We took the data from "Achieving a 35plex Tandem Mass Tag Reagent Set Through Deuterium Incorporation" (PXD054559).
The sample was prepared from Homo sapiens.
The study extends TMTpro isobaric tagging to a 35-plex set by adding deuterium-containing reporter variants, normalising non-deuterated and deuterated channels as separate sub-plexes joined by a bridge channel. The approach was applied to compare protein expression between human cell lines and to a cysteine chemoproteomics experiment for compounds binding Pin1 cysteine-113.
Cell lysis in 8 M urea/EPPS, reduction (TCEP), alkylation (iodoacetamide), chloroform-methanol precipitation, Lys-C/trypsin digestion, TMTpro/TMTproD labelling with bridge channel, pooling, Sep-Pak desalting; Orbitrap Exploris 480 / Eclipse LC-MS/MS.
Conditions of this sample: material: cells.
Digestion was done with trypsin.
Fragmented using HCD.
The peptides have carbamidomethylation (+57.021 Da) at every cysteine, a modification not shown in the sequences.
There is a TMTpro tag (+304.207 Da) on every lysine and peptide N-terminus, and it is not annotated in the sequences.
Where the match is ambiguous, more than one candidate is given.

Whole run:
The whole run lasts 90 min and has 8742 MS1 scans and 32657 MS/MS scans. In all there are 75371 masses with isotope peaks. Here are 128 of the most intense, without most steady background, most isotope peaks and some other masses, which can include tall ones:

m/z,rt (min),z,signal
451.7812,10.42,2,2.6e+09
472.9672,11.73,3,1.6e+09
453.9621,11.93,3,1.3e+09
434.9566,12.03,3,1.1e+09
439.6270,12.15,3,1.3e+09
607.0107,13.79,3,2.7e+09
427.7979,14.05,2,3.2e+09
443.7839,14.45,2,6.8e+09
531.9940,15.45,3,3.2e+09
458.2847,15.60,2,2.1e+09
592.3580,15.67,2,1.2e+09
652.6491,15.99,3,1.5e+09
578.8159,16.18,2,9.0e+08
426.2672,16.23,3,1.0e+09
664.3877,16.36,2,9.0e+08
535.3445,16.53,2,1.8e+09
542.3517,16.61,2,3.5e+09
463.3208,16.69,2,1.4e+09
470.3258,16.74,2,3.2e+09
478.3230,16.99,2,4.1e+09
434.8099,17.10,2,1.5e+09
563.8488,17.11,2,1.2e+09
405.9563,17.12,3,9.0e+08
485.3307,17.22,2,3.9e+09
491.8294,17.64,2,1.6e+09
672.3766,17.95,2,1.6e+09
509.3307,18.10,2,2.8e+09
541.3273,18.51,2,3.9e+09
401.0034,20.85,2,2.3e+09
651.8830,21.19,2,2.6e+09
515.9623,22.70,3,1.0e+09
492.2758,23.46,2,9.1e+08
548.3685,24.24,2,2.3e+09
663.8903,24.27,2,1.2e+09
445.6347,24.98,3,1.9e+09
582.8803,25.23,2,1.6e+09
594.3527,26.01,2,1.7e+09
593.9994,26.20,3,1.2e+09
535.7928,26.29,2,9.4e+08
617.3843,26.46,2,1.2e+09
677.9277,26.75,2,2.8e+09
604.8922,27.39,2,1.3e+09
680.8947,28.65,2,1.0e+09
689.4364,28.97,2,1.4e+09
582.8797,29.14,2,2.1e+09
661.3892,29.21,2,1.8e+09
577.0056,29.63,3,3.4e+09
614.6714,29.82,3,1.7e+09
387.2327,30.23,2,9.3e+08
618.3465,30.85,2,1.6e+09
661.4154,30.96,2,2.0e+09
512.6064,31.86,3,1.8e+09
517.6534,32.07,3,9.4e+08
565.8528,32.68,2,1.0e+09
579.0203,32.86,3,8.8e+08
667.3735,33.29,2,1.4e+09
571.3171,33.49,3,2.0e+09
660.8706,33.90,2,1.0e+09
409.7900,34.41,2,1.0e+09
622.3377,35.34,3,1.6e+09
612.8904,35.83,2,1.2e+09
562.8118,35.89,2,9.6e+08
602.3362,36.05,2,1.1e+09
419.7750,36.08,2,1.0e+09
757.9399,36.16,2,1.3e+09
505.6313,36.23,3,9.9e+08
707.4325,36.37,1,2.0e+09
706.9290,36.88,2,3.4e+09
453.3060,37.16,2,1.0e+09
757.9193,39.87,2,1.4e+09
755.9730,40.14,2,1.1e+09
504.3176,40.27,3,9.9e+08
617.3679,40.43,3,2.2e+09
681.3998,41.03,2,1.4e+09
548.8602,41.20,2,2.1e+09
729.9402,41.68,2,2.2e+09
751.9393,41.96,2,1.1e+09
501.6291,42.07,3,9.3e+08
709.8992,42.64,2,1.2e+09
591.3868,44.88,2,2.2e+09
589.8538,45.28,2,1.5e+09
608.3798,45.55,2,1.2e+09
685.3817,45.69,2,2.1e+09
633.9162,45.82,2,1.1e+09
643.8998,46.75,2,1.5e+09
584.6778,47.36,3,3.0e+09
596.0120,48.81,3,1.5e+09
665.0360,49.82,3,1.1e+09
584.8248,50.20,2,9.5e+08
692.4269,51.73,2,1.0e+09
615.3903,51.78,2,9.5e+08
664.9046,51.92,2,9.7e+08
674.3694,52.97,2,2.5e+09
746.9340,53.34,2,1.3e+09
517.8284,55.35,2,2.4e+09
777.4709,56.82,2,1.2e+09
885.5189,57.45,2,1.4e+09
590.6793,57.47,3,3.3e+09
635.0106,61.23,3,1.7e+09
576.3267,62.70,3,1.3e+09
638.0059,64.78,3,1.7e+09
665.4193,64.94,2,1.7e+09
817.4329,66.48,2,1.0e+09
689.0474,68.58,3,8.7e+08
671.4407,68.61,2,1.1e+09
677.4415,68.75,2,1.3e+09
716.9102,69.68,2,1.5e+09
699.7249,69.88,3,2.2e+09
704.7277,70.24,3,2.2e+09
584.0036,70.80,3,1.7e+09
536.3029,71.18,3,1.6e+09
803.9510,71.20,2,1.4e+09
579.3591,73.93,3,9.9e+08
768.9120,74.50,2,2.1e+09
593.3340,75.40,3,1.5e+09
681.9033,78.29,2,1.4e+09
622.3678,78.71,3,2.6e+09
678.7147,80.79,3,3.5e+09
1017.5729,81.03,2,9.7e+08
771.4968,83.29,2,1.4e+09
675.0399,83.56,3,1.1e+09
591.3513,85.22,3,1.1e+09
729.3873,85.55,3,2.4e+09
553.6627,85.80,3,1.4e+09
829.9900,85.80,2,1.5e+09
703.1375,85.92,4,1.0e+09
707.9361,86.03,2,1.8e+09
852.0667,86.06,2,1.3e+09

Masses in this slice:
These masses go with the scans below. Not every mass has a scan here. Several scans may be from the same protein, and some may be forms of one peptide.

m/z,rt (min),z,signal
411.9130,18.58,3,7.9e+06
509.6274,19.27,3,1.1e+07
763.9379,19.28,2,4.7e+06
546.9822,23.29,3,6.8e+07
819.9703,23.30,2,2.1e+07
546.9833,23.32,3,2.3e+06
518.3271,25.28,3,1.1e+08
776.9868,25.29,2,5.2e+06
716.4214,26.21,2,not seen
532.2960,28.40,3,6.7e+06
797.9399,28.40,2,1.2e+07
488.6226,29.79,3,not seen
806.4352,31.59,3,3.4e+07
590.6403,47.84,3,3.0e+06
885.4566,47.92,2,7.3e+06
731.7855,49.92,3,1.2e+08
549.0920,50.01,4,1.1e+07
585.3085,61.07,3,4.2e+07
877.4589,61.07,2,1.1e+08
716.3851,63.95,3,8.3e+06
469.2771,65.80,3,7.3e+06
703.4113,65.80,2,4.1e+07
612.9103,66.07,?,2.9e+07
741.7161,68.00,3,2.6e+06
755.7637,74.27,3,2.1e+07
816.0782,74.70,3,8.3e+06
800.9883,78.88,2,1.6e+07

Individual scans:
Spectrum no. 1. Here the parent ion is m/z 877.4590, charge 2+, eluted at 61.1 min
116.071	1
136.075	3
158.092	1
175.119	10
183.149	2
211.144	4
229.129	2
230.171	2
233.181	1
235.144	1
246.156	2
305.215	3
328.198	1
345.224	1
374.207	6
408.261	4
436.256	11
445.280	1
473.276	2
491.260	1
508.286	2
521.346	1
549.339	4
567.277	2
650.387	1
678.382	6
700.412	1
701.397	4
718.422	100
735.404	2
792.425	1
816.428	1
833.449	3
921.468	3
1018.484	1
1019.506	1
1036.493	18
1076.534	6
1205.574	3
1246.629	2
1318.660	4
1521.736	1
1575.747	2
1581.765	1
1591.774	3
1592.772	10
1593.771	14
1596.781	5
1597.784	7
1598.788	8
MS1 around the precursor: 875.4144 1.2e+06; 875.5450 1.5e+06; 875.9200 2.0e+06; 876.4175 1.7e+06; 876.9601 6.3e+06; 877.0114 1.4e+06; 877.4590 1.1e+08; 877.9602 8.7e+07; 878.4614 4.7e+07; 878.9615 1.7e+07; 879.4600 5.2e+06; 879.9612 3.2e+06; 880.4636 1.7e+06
Putative peptide: MLEGGEDPLYVAR [0.99]
Peak identities: y6 (718.422); b7 (1036.493); b1 (436.256); y1 (175.119); y10 (1076.534); b3 (678.382); int(PLY) (374.207); b2 (549.339); int(PL) (211.144); y12 (1318.660); y6-NH3 (701.397); a1 (408.261); Imm-Y (136.075); cleaved tag (305.215); y11 (1205.574); b6 (921.468); y7 (833.449); int(PL-CO) (183.149); b9 (1246.629); int(PLYV) (473.276); y2-NH3 (229.129); y4 (508.286); y2 (246.156); b4 (735.404); y3 (345.224); b5 (792.425); y1-NH3 (158.092); y9 (1019.506); b7-H2O (1018.484); y4-NH3 (491.260); y7-NH3 (816.428); a3 (650.387); y3-NH3 (328.198); a2 (521.346)

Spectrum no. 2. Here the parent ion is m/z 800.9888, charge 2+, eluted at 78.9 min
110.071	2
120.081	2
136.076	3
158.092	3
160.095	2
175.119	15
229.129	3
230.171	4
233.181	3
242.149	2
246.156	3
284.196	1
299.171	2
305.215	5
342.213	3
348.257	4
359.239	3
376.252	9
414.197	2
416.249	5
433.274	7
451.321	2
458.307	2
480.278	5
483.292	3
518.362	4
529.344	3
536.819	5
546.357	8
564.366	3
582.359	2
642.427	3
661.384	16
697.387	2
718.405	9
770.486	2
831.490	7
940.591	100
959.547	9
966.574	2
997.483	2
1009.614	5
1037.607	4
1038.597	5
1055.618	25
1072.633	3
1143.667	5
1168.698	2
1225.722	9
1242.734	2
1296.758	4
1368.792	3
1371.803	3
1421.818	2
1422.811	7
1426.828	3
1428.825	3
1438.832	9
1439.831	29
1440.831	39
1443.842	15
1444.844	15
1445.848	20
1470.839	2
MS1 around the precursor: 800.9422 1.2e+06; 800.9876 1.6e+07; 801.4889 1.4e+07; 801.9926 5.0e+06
Putative peptide: AGLN(deam)GLQLAVLAR [0.99]
Peak identities: y9 (940.591); y10 (1055.618); b4 (661.384); y1 (175.119); y12 (1225.722); b1 (376.252); b7 (959.547); b5 (718.405); b3 (546.357); b2 (433.274); b6 (831.490); y10-NH3 (1038.597); b9 (1143.667); cleaved tag (305.215); a3 (518.362); a1 (348.257); y5 (529.344); y6 (642.427); b8 (1072.633); y3 (359.239); y3-NH3 (342.213); y1-NH3 (158.092); y2 (246.156); y2-NH3 (229.129); int(LQ) (242.149); y11 (1168.698); y7 (770.486); y4 (458.307); b10 (1242.734); int(N(deam)GLQ) (414.197); int(GLQ) (299.171); int(LAV) (284.196)

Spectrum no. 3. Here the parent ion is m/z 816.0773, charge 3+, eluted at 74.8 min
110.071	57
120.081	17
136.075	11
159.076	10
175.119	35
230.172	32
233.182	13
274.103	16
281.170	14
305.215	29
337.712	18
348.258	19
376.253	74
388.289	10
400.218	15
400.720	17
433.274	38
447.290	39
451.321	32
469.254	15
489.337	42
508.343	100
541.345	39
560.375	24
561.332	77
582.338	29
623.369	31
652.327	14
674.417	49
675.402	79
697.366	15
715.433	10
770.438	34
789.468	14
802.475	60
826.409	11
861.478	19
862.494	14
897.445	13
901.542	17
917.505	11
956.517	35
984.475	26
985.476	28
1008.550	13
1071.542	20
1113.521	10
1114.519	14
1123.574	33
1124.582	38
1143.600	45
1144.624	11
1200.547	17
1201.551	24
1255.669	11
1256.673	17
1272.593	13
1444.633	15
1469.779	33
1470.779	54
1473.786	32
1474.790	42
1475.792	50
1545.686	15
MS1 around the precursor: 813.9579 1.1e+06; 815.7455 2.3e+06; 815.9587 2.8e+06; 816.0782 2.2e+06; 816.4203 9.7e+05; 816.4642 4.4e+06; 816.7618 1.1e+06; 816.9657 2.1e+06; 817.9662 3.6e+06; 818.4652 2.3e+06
Putative peptide: QQLQVTGDASESAEDIFFR selected as M+1 [0.99]
Peak identities: b2 (561.332); b4 (802.475); b3 (674.417); b1 (433.274); y1 (175.119); cleaved tag (305.215); y4 (582.338); y8 isotope (985.476); y8 (984.475); y10 isotope (1201.551); Imm-F (120.081); y10 (1200.547); b5 (901.542); int(TGD) (274.103); y5 (697.366); y3 (469.254); y9 isotope (1114.519); y7 (897.445); y6 (826.409); y9 (1113.521)

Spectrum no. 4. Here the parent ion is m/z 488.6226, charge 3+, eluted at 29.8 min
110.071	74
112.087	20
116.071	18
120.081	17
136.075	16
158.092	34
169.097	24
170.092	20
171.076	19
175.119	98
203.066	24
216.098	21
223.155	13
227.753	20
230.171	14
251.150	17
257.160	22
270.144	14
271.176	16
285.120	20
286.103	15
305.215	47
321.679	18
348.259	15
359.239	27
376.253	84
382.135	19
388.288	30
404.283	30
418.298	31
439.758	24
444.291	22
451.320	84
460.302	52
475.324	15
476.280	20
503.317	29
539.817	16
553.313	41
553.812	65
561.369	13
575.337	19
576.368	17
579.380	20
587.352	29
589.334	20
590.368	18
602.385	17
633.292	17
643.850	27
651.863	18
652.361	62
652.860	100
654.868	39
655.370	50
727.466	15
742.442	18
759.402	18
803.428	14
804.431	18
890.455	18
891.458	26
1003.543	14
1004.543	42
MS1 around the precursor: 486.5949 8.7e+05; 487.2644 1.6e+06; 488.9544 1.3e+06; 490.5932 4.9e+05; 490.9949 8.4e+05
Putative peptide: RLSSEVEALR [0.99]
Peak identities: y1 (175.119); cleaved tag (305.215); b7^2+ (553.313); y1-NH3 (158.092); y5 (587.352); y3 (359.239); Imm-R-NH3 (112.087); y8 (890.455); y2-NH3 (271.176); y9 (1003.543); y7 (803.428)

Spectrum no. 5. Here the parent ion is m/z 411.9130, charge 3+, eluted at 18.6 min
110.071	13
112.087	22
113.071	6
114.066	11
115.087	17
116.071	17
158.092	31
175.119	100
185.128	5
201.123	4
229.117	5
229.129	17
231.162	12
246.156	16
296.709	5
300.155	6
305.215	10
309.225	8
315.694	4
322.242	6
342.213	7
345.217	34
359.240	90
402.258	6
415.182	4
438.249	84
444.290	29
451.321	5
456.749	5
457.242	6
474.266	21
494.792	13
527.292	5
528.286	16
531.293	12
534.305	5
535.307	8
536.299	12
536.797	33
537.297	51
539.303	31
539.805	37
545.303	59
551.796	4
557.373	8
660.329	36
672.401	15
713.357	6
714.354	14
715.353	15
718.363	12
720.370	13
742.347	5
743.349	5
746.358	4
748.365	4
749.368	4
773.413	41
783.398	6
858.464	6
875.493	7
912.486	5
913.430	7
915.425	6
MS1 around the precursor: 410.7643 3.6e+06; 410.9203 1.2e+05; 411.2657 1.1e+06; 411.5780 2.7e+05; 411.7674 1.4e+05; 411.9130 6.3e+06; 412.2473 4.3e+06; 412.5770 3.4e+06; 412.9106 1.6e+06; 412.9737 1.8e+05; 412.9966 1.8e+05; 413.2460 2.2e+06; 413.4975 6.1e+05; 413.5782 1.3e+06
Putative peptide: RLDADLAR [0.99]
Peak identities: y1 (175.119); y3 (359.240); b5^2+ (438.249); y5 (545.303); y7 (773.413); y6 (660.329); b3^2+ (345.217); y1-NH3 (158.092); Imm-R-NH3 (112.087); y4 (474.266); y2-NH3 (229.129); y2 (246.156); b3-NH3 (672.401); b6^2+ (494.792); b1^2+ (231.162); cleaved tag (305.215); b2-NH3 (557.373); b5 (875.493); y3-NH3 (342.213); b5-NH3 (858.464); int(LDA) (300.155); y4-NH3 (457.242); int(LD) (229.117); y5-H2O (527.292); int(LA) (185.128); int(LD-CO) (201.123); int(LDAD) (415.182)

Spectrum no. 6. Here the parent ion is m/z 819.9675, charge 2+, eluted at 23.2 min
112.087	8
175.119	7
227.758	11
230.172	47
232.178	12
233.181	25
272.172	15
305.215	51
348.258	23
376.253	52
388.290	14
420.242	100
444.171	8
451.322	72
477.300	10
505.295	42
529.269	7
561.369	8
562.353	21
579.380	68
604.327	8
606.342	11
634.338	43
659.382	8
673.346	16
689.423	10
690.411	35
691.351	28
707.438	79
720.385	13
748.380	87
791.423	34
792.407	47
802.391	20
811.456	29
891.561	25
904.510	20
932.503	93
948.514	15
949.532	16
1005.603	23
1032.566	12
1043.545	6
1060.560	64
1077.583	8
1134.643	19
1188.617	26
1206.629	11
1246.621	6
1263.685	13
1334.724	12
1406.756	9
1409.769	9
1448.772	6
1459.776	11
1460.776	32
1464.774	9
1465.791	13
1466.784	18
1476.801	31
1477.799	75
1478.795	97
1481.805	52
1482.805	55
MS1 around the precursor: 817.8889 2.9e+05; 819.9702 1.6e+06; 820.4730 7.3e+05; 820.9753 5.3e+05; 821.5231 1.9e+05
Putative peptide: AEENALQQK [0.99]
Peak identities: b6 (932.503); b4 (748.380); y3 (707.438); y1 (451.322); y2 (579.380); b7 (1060.560); b1 (376.253); cleaved tag (305.215); b3 (634.338); b2 (505.295); y3-NH3 (690.411); precursor-NH3^2+ (811.456); b8 (1188.617); y5 (891.561); a1 (348.258); y6 (1005.603); y2-NH3 (562.353); a6 (904.510); b5-NH3 (802.391); y7 (1134.643); a4 (720.385); y8 (1263.685); a7 (1032.566); a3 (606.342); y3-H2O (689.423); a2 (477.300); int(EENA) (444.171); y2-H2O (561.369)

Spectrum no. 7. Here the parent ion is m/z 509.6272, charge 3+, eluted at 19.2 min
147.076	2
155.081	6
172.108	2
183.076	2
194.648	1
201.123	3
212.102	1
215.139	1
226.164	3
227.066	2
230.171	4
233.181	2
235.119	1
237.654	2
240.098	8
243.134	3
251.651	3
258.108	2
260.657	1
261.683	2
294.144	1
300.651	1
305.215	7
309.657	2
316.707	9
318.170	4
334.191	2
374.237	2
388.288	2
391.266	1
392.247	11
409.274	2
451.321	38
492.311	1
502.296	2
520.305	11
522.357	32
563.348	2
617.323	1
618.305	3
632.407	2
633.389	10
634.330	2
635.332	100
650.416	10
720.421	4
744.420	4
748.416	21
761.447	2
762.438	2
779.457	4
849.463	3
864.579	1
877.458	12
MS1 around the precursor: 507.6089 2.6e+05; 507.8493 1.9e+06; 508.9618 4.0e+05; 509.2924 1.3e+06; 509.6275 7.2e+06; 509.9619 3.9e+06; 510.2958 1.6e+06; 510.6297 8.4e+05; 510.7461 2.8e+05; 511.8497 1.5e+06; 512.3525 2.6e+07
Putative peptide: SQDLEQAK [0.99]
Peak identities: b3 (635.332); y1 (451.321); y2 (522.357); b4 (748.416); b5 (877.458); b2 (520.305); b1 (392.247); y3 (650.416); y3-NH3 (633.389); int(EQ-H2O) (240.098); cleaved tag (305.215); a4 (720.421); y4 (779.457); a5 (849.463); b3-NH3 (618.305); y1^2+ (226.164); int(LE) (243.134); y2^2+ (261.683); y4-H2O (761.447); y3-H2O (632.407); y4-NH3 (762.438); b2-H2O (502.296); int(EQ) (258.108); a2 (492.311); int(LE-CO) (215.139); b3-H2O (617.323)

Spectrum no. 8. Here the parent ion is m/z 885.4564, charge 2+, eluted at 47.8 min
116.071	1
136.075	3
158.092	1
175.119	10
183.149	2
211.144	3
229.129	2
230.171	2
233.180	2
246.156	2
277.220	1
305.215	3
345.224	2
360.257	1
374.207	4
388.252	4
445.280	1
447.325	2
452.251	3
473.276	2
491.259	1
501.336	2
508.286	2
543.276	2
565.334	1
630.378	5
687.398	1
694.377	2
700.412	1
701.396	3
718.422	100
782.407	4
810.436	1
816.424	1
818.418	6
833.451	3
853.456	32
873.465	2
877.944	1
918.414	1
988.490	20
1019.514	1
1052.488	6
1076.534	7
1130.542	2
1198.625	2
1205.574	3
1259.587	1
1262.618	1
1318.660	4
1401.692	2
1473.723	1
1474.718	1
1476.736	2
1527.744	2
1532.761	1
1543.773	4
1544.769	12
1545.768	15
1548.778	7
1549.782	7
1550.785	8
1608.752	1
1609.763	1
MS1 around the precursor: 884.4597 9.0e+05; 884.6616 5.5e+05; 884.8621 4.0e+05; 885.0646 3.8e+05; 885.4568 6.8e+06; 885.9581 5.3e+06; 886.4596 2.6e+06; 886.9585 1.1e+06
Against scan 1, the neutral mass is about 15.99 Da heavier. Shared peaks include scan 1's y3, y4, y6, y7, y9, y10, y11 and y12. Shifted by that mass: that scan's b1 to 452.251, b2 to 565.334, b3 to 694.377, b7 to 1052.488, b9 to 1262.618.
Putative peptide: M(ox)LEGGEDPLYVAR [0.99]
Peak identities: y6 (718.422); precursor-CH4SO^2+ (853.456); b7-CH4SO (988.490); y1 (175.119); y10 (1076.534); b7 (1052.488); b3-CH4SO (630.378); int(PLY) (374.207); y12 (1318.660); Imm-Y (136.075); y11 (1205.574); b1 (452.251); y7 (833.451); int(PL) (211.144); y6-NH3 (701.396); cleaved tag (305.215); b2-CH4SO (501.336); b3 (694.377); b9-CH4SO (1198.625); y3 (345.224); int(PLYV) (473.276); int(PL-CO) (183.149); y2-NH3 (229.129); y2 (246.156); b6-CH4SO (873.465); y4 (508.286); y4-NH3 (491.259); y1-NH3 (158.092); y7-NH3 (816.424); b2 (565.334); b4-CH4SO (687.398); y9 (1019.514); b9 (1262.618)

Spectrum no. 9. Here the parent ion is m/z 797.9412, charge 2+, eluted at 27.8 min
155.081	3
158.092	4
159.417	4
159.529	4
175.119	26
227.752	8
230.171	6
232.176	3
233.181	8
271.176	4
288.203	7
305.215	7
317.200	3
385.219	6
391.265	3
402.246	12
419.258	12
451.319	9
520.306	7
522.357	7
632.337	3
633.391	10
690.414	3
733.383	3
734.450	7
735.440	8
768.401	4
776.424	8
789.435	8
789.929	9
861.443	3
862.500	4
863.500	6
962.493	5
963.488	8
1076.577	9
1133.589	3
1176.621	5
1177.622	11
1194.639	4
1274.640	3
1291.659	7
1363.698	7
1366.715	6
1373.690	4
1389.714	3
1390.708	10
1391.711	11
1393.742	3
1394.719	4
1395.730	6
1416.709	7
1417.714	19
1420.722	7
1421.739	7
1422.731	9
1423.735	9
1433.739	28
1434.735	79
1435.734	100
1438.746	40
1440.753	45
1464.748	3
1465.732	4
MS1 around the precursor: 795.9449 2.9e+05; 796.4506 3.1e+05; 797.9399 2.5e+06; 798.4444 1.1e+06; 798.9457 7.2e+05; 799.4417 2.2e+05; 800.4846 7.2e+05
Putative peptide: NTLTQTTENLR [0.99]
Peak identities: y1 (175.119); y3 (402.246); b1 (419.258); b3 (633.391); precursor-NH3^2+ isotope (789.929); precursor-NH3^2+ (789.435); cleaved tag (305.215); b2 (520.306); y2 (288.203); y3-NH3 (385.219); y8 (962.493); y10 (1176.621); y1-NH3 (158.092); b5 (862.500); y2-NH3 (271.176); y7 (861.443); y6 (733.383); a1 (391.265); y5 (632.337)

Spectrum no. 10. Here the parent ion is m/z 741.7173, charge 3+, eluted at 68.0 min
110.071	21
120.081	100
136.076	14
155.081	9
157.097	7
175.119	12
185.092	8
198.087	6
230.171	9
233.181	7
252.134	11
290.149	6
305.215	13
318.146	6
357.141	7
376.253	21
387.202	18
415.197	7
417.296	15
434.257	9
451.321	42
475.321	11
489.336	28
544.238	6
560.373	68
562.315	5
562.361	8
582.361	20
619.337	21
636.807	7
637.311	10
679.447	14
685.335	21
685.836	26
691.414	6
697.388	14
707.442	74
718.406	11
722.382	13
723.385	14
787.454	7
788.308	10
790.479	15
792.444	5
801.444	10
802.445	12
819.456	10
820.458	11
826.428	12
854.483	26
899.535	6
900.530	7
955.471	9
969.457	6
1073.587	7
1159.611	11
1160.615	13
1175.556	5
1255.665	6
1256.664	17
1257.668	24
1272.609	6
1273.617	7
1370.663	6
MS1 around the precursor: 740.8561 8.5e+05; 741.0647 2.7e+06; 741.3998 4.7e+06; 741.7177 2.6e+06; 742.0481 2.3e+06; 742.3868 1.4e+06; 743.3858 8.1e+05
Putative peptide: ALAFM(ox)PPGYEEDMK [0.99]
Peak identities: Imm-F (120.081); b4 (707.442); b3 (560.373); y1 (451.321); b2 (489.336); y9^2+ isotope (685.836); b5 (854.483); b1 (376.253); y9^2+ (685.335); y2 (582.361); b5-CH4SO (790.479); a4 (679.447); Imm-Y (136.076); y3 (697.388); cleaved tag (305.215); y4 (826.428); int(PPG) (252.134); y8^2+ isotope (637.311); y5 (955.471); int(PG) (155.081); int(PPGY) (415.197); y8^2+ (636.807); y8 isotope (1273.617); int(PPGYE) (544.238); y8 (1272.609); int(PGY) (318.146); y7 (1175.556)

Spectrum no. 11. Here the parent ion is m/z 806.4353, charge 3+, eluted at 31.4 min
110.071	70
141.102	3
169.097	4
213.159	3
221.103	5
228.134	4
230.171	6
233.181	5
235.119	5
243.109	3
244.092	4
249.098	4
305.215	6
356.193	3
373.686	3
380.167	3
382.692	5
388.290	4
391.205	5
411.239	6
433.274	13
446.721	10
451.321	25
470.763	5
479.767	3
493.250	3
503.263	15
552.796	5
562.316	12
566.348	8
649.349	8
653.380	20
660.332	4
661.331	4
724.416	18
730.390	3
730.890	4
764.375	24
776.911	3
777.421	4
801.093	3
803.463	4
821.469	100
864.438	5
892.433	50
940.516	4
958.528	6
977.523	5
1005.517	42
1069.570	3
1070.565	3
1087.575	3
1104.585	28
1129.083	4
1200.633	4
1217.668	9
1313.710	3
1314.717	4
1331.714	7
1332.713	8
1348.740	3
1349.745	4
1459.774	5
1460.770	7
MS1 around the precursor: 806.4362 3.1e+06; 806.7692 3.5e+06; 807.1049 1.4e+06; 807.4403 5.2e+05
Putative peptide: QESDQLVLNQHPASDK [0.99]
Peak identities: y5 (821.469); Imm-H (110.071); b5 (892.433); b6 (1005.517); b7 (1104.585); y1 (451.321); b4 (764.375); y3 (653.380); y4 (724.416); b1 (433.274); b2 (562.316); b8 (1217.668); y2 (566.348); b3 (649.349); b9 isotope (1332.713); b10 isotope (1460.770); b9 (1331.714); y5^2+ (411.239); y6 (958.528); cleaved tag (305.215); b10 (1459.774); y6-H2O^2+ (470.763); a6 (977.523); int(HP) (235.119); a5 (864.438); y8 (1200.633); int(DQ) (244.092); y6-H2O (940.516); y9 isotope (1314.717); y5-H2O (803.463); int(LN) (228.134); int(PA) (169.097); y6^2+ (479.767); y7-NH3 isotope (1070.565); int(PA-CO) (141.102); int(LNQ) (356.193); y9 (1313.710); int(NQH) (380.167); int(LNQH) (493.250); int(LV) (213.159); y7-NH3 (1069.570); int(NQ) (243.109)

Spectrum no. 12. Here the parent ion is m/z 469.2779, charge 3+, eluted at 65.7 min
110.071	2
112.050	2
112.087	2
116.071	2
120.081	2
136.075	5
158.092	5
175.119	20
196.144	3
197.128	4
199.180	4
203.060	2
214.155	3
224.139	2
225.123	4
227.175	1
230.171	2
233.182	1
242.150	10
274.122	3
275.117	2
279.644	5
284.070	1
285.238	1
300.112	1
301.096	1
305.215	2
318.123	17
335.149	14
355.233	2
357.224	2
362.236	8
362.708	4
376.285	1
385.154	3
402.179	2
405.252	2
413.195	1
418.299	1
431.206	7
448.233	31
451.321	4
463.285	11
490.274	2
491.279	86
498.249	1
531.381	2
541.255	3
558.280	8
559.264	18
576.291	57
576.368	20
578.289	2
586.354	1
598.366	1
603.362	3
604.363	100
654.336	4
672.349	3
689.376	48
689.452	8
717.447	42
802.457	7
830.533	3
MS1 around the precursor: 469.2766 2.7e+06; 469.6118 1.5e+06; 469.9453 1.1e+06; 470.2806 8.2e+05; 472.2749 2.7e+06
Putative peptide: GELLLQLCR [0.99]
Peak identities: b3 (604.363); b2 (491.279); y4 (576.291); y5 (689.376); b4 (717.447); y3 (448.233); y1 (175.119); a3 (576.368); y4-NH3 (559.264); y2-NH3 (318.123); y2 (335.149); a2 (463.285); int(LQ) (242.150); y4-H2O (558.280); a4 (689.452); b1 (362.236); y6 (802.457); y3-NH3 (431.206); y1-NH3 (158.092); int(LL-CO) (199.180); int(LC) (274.122); y5-NH3 (672.349); int(LQ-CO) (214.155); b5 (830.533); Imm-R-NH3 (112.087); cleaved tag (305.215); int(LLQ) (355.233); int(QLC) (402.179); int(LL) (227.175); b3-H2O (586.354)

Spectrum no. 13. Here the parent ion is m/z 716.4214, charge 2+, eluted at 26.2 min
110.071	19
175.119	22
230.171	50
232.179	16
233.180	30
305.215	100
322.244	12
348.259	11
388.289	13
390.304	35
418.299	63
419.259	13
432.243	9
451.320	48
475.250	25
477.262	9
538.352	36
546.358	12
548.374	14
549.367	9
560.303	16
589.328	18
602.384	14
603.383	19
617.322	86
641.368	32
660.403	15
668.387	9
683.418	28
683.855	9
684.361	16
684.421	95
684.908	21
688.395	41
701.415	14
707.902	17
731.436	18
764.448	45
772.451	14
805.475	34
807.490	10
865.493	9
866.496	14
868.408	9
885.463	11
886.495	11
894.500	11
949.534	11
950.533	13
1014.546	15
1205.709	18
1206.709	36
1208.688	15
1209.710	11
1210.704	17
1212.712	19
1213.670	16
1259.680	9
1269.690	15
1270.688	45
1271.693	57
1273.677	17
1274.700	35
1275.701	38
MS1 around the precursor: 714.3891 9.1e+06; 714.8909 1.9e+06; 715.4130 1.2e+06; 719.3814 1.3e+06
Putative peptide: IQNAYSK [0.90]
Peak identities: cleaved tag (305.215); b1 (418.299); y1 (451.320); y2 (538.352); a1 (390.304); b4 (731.436); b3 (660.403); y6 (1014.546); y4 (772.451); y3 (701.415); b2 (546.358); b5 (894.500); y5 (886.495)

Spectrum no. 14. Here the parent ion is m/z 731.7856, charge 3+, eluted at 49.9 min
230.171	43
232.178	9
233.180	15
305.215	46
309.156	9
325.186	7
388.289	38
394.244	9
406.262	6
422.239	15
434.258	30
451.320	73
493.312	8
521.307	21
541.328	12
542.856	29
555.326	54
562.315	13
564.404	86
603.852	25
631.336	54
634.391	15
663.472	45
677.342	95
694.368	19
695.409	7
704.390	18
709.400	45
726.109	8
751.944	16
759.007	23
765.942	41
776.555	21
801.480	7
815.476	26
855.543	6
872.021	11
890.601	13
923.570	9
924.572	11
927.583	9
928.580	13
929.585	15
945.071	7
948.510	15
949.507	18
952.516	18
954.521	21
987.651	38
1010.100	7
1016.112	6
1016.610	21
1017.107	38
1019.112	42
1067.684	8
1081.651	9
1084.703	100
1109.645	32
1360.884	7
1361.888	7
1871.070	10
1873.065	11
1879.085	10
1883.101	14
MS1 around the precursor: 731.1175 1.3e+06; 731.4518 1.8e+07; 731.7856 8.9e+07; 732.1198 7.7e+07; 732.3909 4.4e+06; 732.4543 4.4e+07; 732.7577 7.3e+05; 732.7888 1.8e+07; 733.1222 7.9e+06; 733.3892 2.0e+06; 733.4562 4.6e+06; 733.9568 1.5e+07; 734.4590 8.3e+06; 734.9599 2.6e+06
Putative peptide: EQDKPPNLVLK [0.99]
Peak identities: y7 (1084.703); b3 (677.342); y2 (564.404); y1 (451.320); b4^2+ (555.326); cleaved tag (305.215); b7^2+ (709.400); y3 (663.472); b8^2+ (765.942); y6 (987.651); b4 (1109.645); b1 (434.258); y7^2+ (542.856); b9^2+ (815.476); b5^2+ (603.852); y8^2+ (759.007); int(PPNLV) (521.307); y4 (776.555); int(PPNLVL) (634.391); int(PPNL) (422.239); b2 (562.315); y5 (890.601); b10^2+ (872.021); a4 (1081.651); int(PPN) (309.156); y7-NH3 (1067.684); precursor-NH3^3+ (726.109); int(PNL) (325.186); a1 (406.262)

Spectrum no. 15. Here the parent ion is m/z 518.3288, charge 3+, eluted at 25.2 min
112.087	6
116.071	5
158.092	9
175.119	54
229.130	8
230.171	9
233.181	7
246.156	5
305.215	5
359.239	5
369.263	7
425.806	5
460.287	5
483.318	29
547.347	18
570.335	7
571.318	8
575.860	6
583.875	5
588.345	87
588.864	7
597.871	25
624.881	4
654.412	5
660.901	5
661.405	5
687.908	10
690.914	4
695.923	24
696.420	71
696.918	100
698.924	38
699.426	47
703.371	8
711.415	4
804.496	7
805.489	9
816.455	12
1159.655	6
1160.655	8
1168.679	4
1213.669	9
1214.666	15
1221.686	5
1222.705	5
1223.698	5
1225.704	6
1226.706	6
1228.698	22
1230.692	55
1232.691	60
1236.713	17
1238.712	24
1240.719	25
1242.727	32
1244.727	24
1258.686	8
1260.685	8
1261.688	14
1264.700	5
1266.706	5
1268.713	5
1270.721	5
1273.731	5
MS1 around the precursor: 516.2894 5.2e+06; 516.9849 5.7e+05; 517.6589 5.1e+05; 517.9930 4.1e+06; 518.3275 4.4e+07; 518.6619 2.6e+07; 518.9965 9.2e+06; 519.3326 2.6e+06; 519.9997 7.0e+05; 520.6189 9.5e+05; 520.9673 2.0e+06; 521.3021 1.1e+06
Putative peptide: KLDQTIAR [0.99]
Peak identities: y5 (588.345); y1 (175.119); b3^2+ (483.318); b5^2+ (597.871); b4^2+ (547.347); y7 (816.455); y1-NH3 (158.092); y6 (703.371); y5-NH3 (571.318); y2-NH3 (229.130); y5-H2O (570.335); b5-H2O^2+ (588.864); b1^2+ (369.263); Imm-R-NH3 (112.087); y2 (246.156); b2^2+ (425.806); b6^2+ (654.412); y3 (359.239); cleaved tag (305.215); y4 (460.287)

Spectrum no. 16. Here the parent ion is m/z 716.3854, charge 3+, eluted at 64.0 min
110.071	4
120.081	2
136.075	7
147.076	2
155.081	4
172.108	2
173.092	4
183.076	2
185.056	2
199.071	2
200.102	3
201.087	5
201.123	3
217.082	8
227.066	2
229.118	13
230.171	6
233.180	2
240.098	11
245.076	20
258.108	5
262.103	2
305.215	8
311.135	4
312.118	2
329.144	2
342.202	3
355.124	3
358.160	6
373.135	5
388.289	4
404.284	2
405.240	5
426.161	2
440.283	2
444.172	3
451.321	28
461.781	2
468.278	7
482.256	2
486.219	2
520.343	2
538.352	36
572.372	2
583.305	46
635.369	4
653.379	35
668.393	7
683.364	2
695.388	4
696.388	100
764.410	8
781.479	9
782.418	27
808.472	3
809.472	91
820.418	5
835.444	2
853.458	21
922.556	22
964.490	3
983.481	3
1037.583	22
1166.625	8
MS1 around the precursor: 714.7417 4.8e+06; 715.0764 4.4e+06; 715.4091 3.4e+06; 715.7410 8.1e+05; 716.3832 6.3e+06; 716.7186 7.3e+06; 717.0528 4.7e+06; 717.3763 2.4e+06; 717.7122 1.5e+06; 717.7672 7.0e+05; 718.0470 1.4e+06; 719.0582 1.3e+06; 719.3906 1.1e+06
Putative peptide: YDLILDEQAEDSK [0.99]
Peak identities: b3 (696.388); b4 (809.472); b2 (583.305); y2 (538.352); y3 (653.379); y1 (451.321); y4 (782.418); b5 (922.556); b6 (1037.583); y5 (853.458); int(DE) (245.076); int(DL) (229.118); int(EQ-H2O) (240.098); a4 (781.479); int(DE-CO) (217.082); y4-H2O (764.410); cleaved tag (305.215); b7 (1166.625); Imm-Y (136.075); a3 (668.393); b1 (468.278); int(LDE) (358.160); int(EQ) (258.108); int(DEQ) (373.135); int(AE) (201.087); int(AE-CO) (173.092); y3-H2O (635.369); int(EQA-H2O) (311.135); int(DEQ-H2O) (355.124); y6-NH3 (964.490); int(DL-CO) (201.123); int(DLI) (342.202); int(QA) (200.102); int(DEQA) (444.172); int(QA-CO) (172.108); int(AE-H2O) (183.076); y5-H2O (835.444); y6-H2O^2+ (482.256); y2-H2O (520.343); a1 (440.283); int(LDEQ) (486.219); int(DE-H2O) (227.066); int(EQA) (329.144)

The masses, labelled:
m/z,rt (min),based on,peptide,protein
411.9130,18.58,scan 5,RLDADLAR,ING5
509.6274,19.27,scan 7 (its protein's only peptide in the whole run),SQDLEQAK,CC2D1B (or a close relative) (rests on one peptide)
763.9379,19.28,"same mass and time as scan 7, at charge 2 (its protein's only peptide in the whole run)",SQDLEQAK,CC2D1B (or a close relative) (rests on one peptide)
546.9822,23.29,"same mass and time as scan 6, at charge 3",AEENALQQK,DSP
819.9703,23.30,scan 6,AEENALQQK,DSP
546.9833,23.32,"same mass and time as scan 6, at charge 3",AEENALQQK,DSP
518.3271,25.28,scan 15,KLDQTIAR,SMARCD2
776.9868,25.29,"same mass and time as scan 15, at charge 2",KLDQTIAR,SMARCD2
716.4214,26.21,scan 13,IQNAYSK,ING5
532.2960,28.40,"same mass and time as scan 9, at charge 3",NTLTQTTENLR,DSP
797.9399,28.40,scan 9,NTLTQTTENLR,DSP
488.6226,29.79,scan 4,RLSSEVEALR,DSP
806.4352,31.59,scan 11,QESDQLVLNQHPASDK,DSP
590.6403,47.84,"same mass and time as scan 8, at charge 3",M(ox)LEGGEDPLYVAR,WRNIP1
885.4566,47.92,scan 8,M(ox)LEGGEDPLYVAR,WRNIP1
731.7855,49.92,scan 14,EQDKPPNLVLK,PPIL4
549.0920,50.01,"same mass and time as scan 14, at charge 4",EQDKPPNLVLK,PPIL4
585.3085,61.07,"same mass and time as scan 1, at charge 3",MLEGGEDPLYVAR,WRNIP1
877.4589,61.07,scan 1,MLEGGEDPLYVAR,WRNIP1
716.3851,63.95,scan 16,YDLILDEQAEDSK,PPIL4
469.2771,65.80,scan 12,GELLLQLCR,NAA15
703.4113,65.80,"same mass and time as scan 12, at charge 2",GELLLQLCR,NAA15
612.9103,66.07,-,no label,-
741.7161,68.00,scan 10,ALAFM(ox)PPGYEEDMK,NAA15
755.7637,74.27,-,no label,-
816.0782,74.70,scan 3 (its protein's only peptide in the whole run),QQLQVTGDASESAEDIFFR selected as M+1,CACTIN (rests on one peptide)
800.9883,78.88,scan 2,AGLN(deam)GLQLAVLAR,WRNIP1

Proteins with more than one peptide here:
- Scans 1, 2 and 8: 2 peptides of ATPase WRNIP1 (WRNIP1, Q96S55). These scans cover residues 442-454 and 525-537 of its 665 residues.
- Scans 4, 6, 9 and 11: 4 peptides of Desmoplakin (DSP, P15924). These scans cover residues 331-346, 1270-1278, 1414-1424 and 1656-1665 of its 2871 residues.
- Scans 5 and 13: 2 peptides of Inhibitor of growth protein 5 (ING5, Q8WYH8). These scans cover residues 68-74 and 99-106 of its 240 residues.
- Scans 10 and 12: 2 peptides of N-alpha-acetyltransferase 15, NatA auxiliary subunit (NAA15, Q9BXJ9). These scans cover residues 231-239 and 835-848 of its 866 residues.
- Scans 14 and 16: 2 peptides of Peptidyl-prolyl cis-trans isomerase-like 4 (PPIL4, Q8WUA2). These scans cover residues 342-352 and 363-375 of its 492 residues.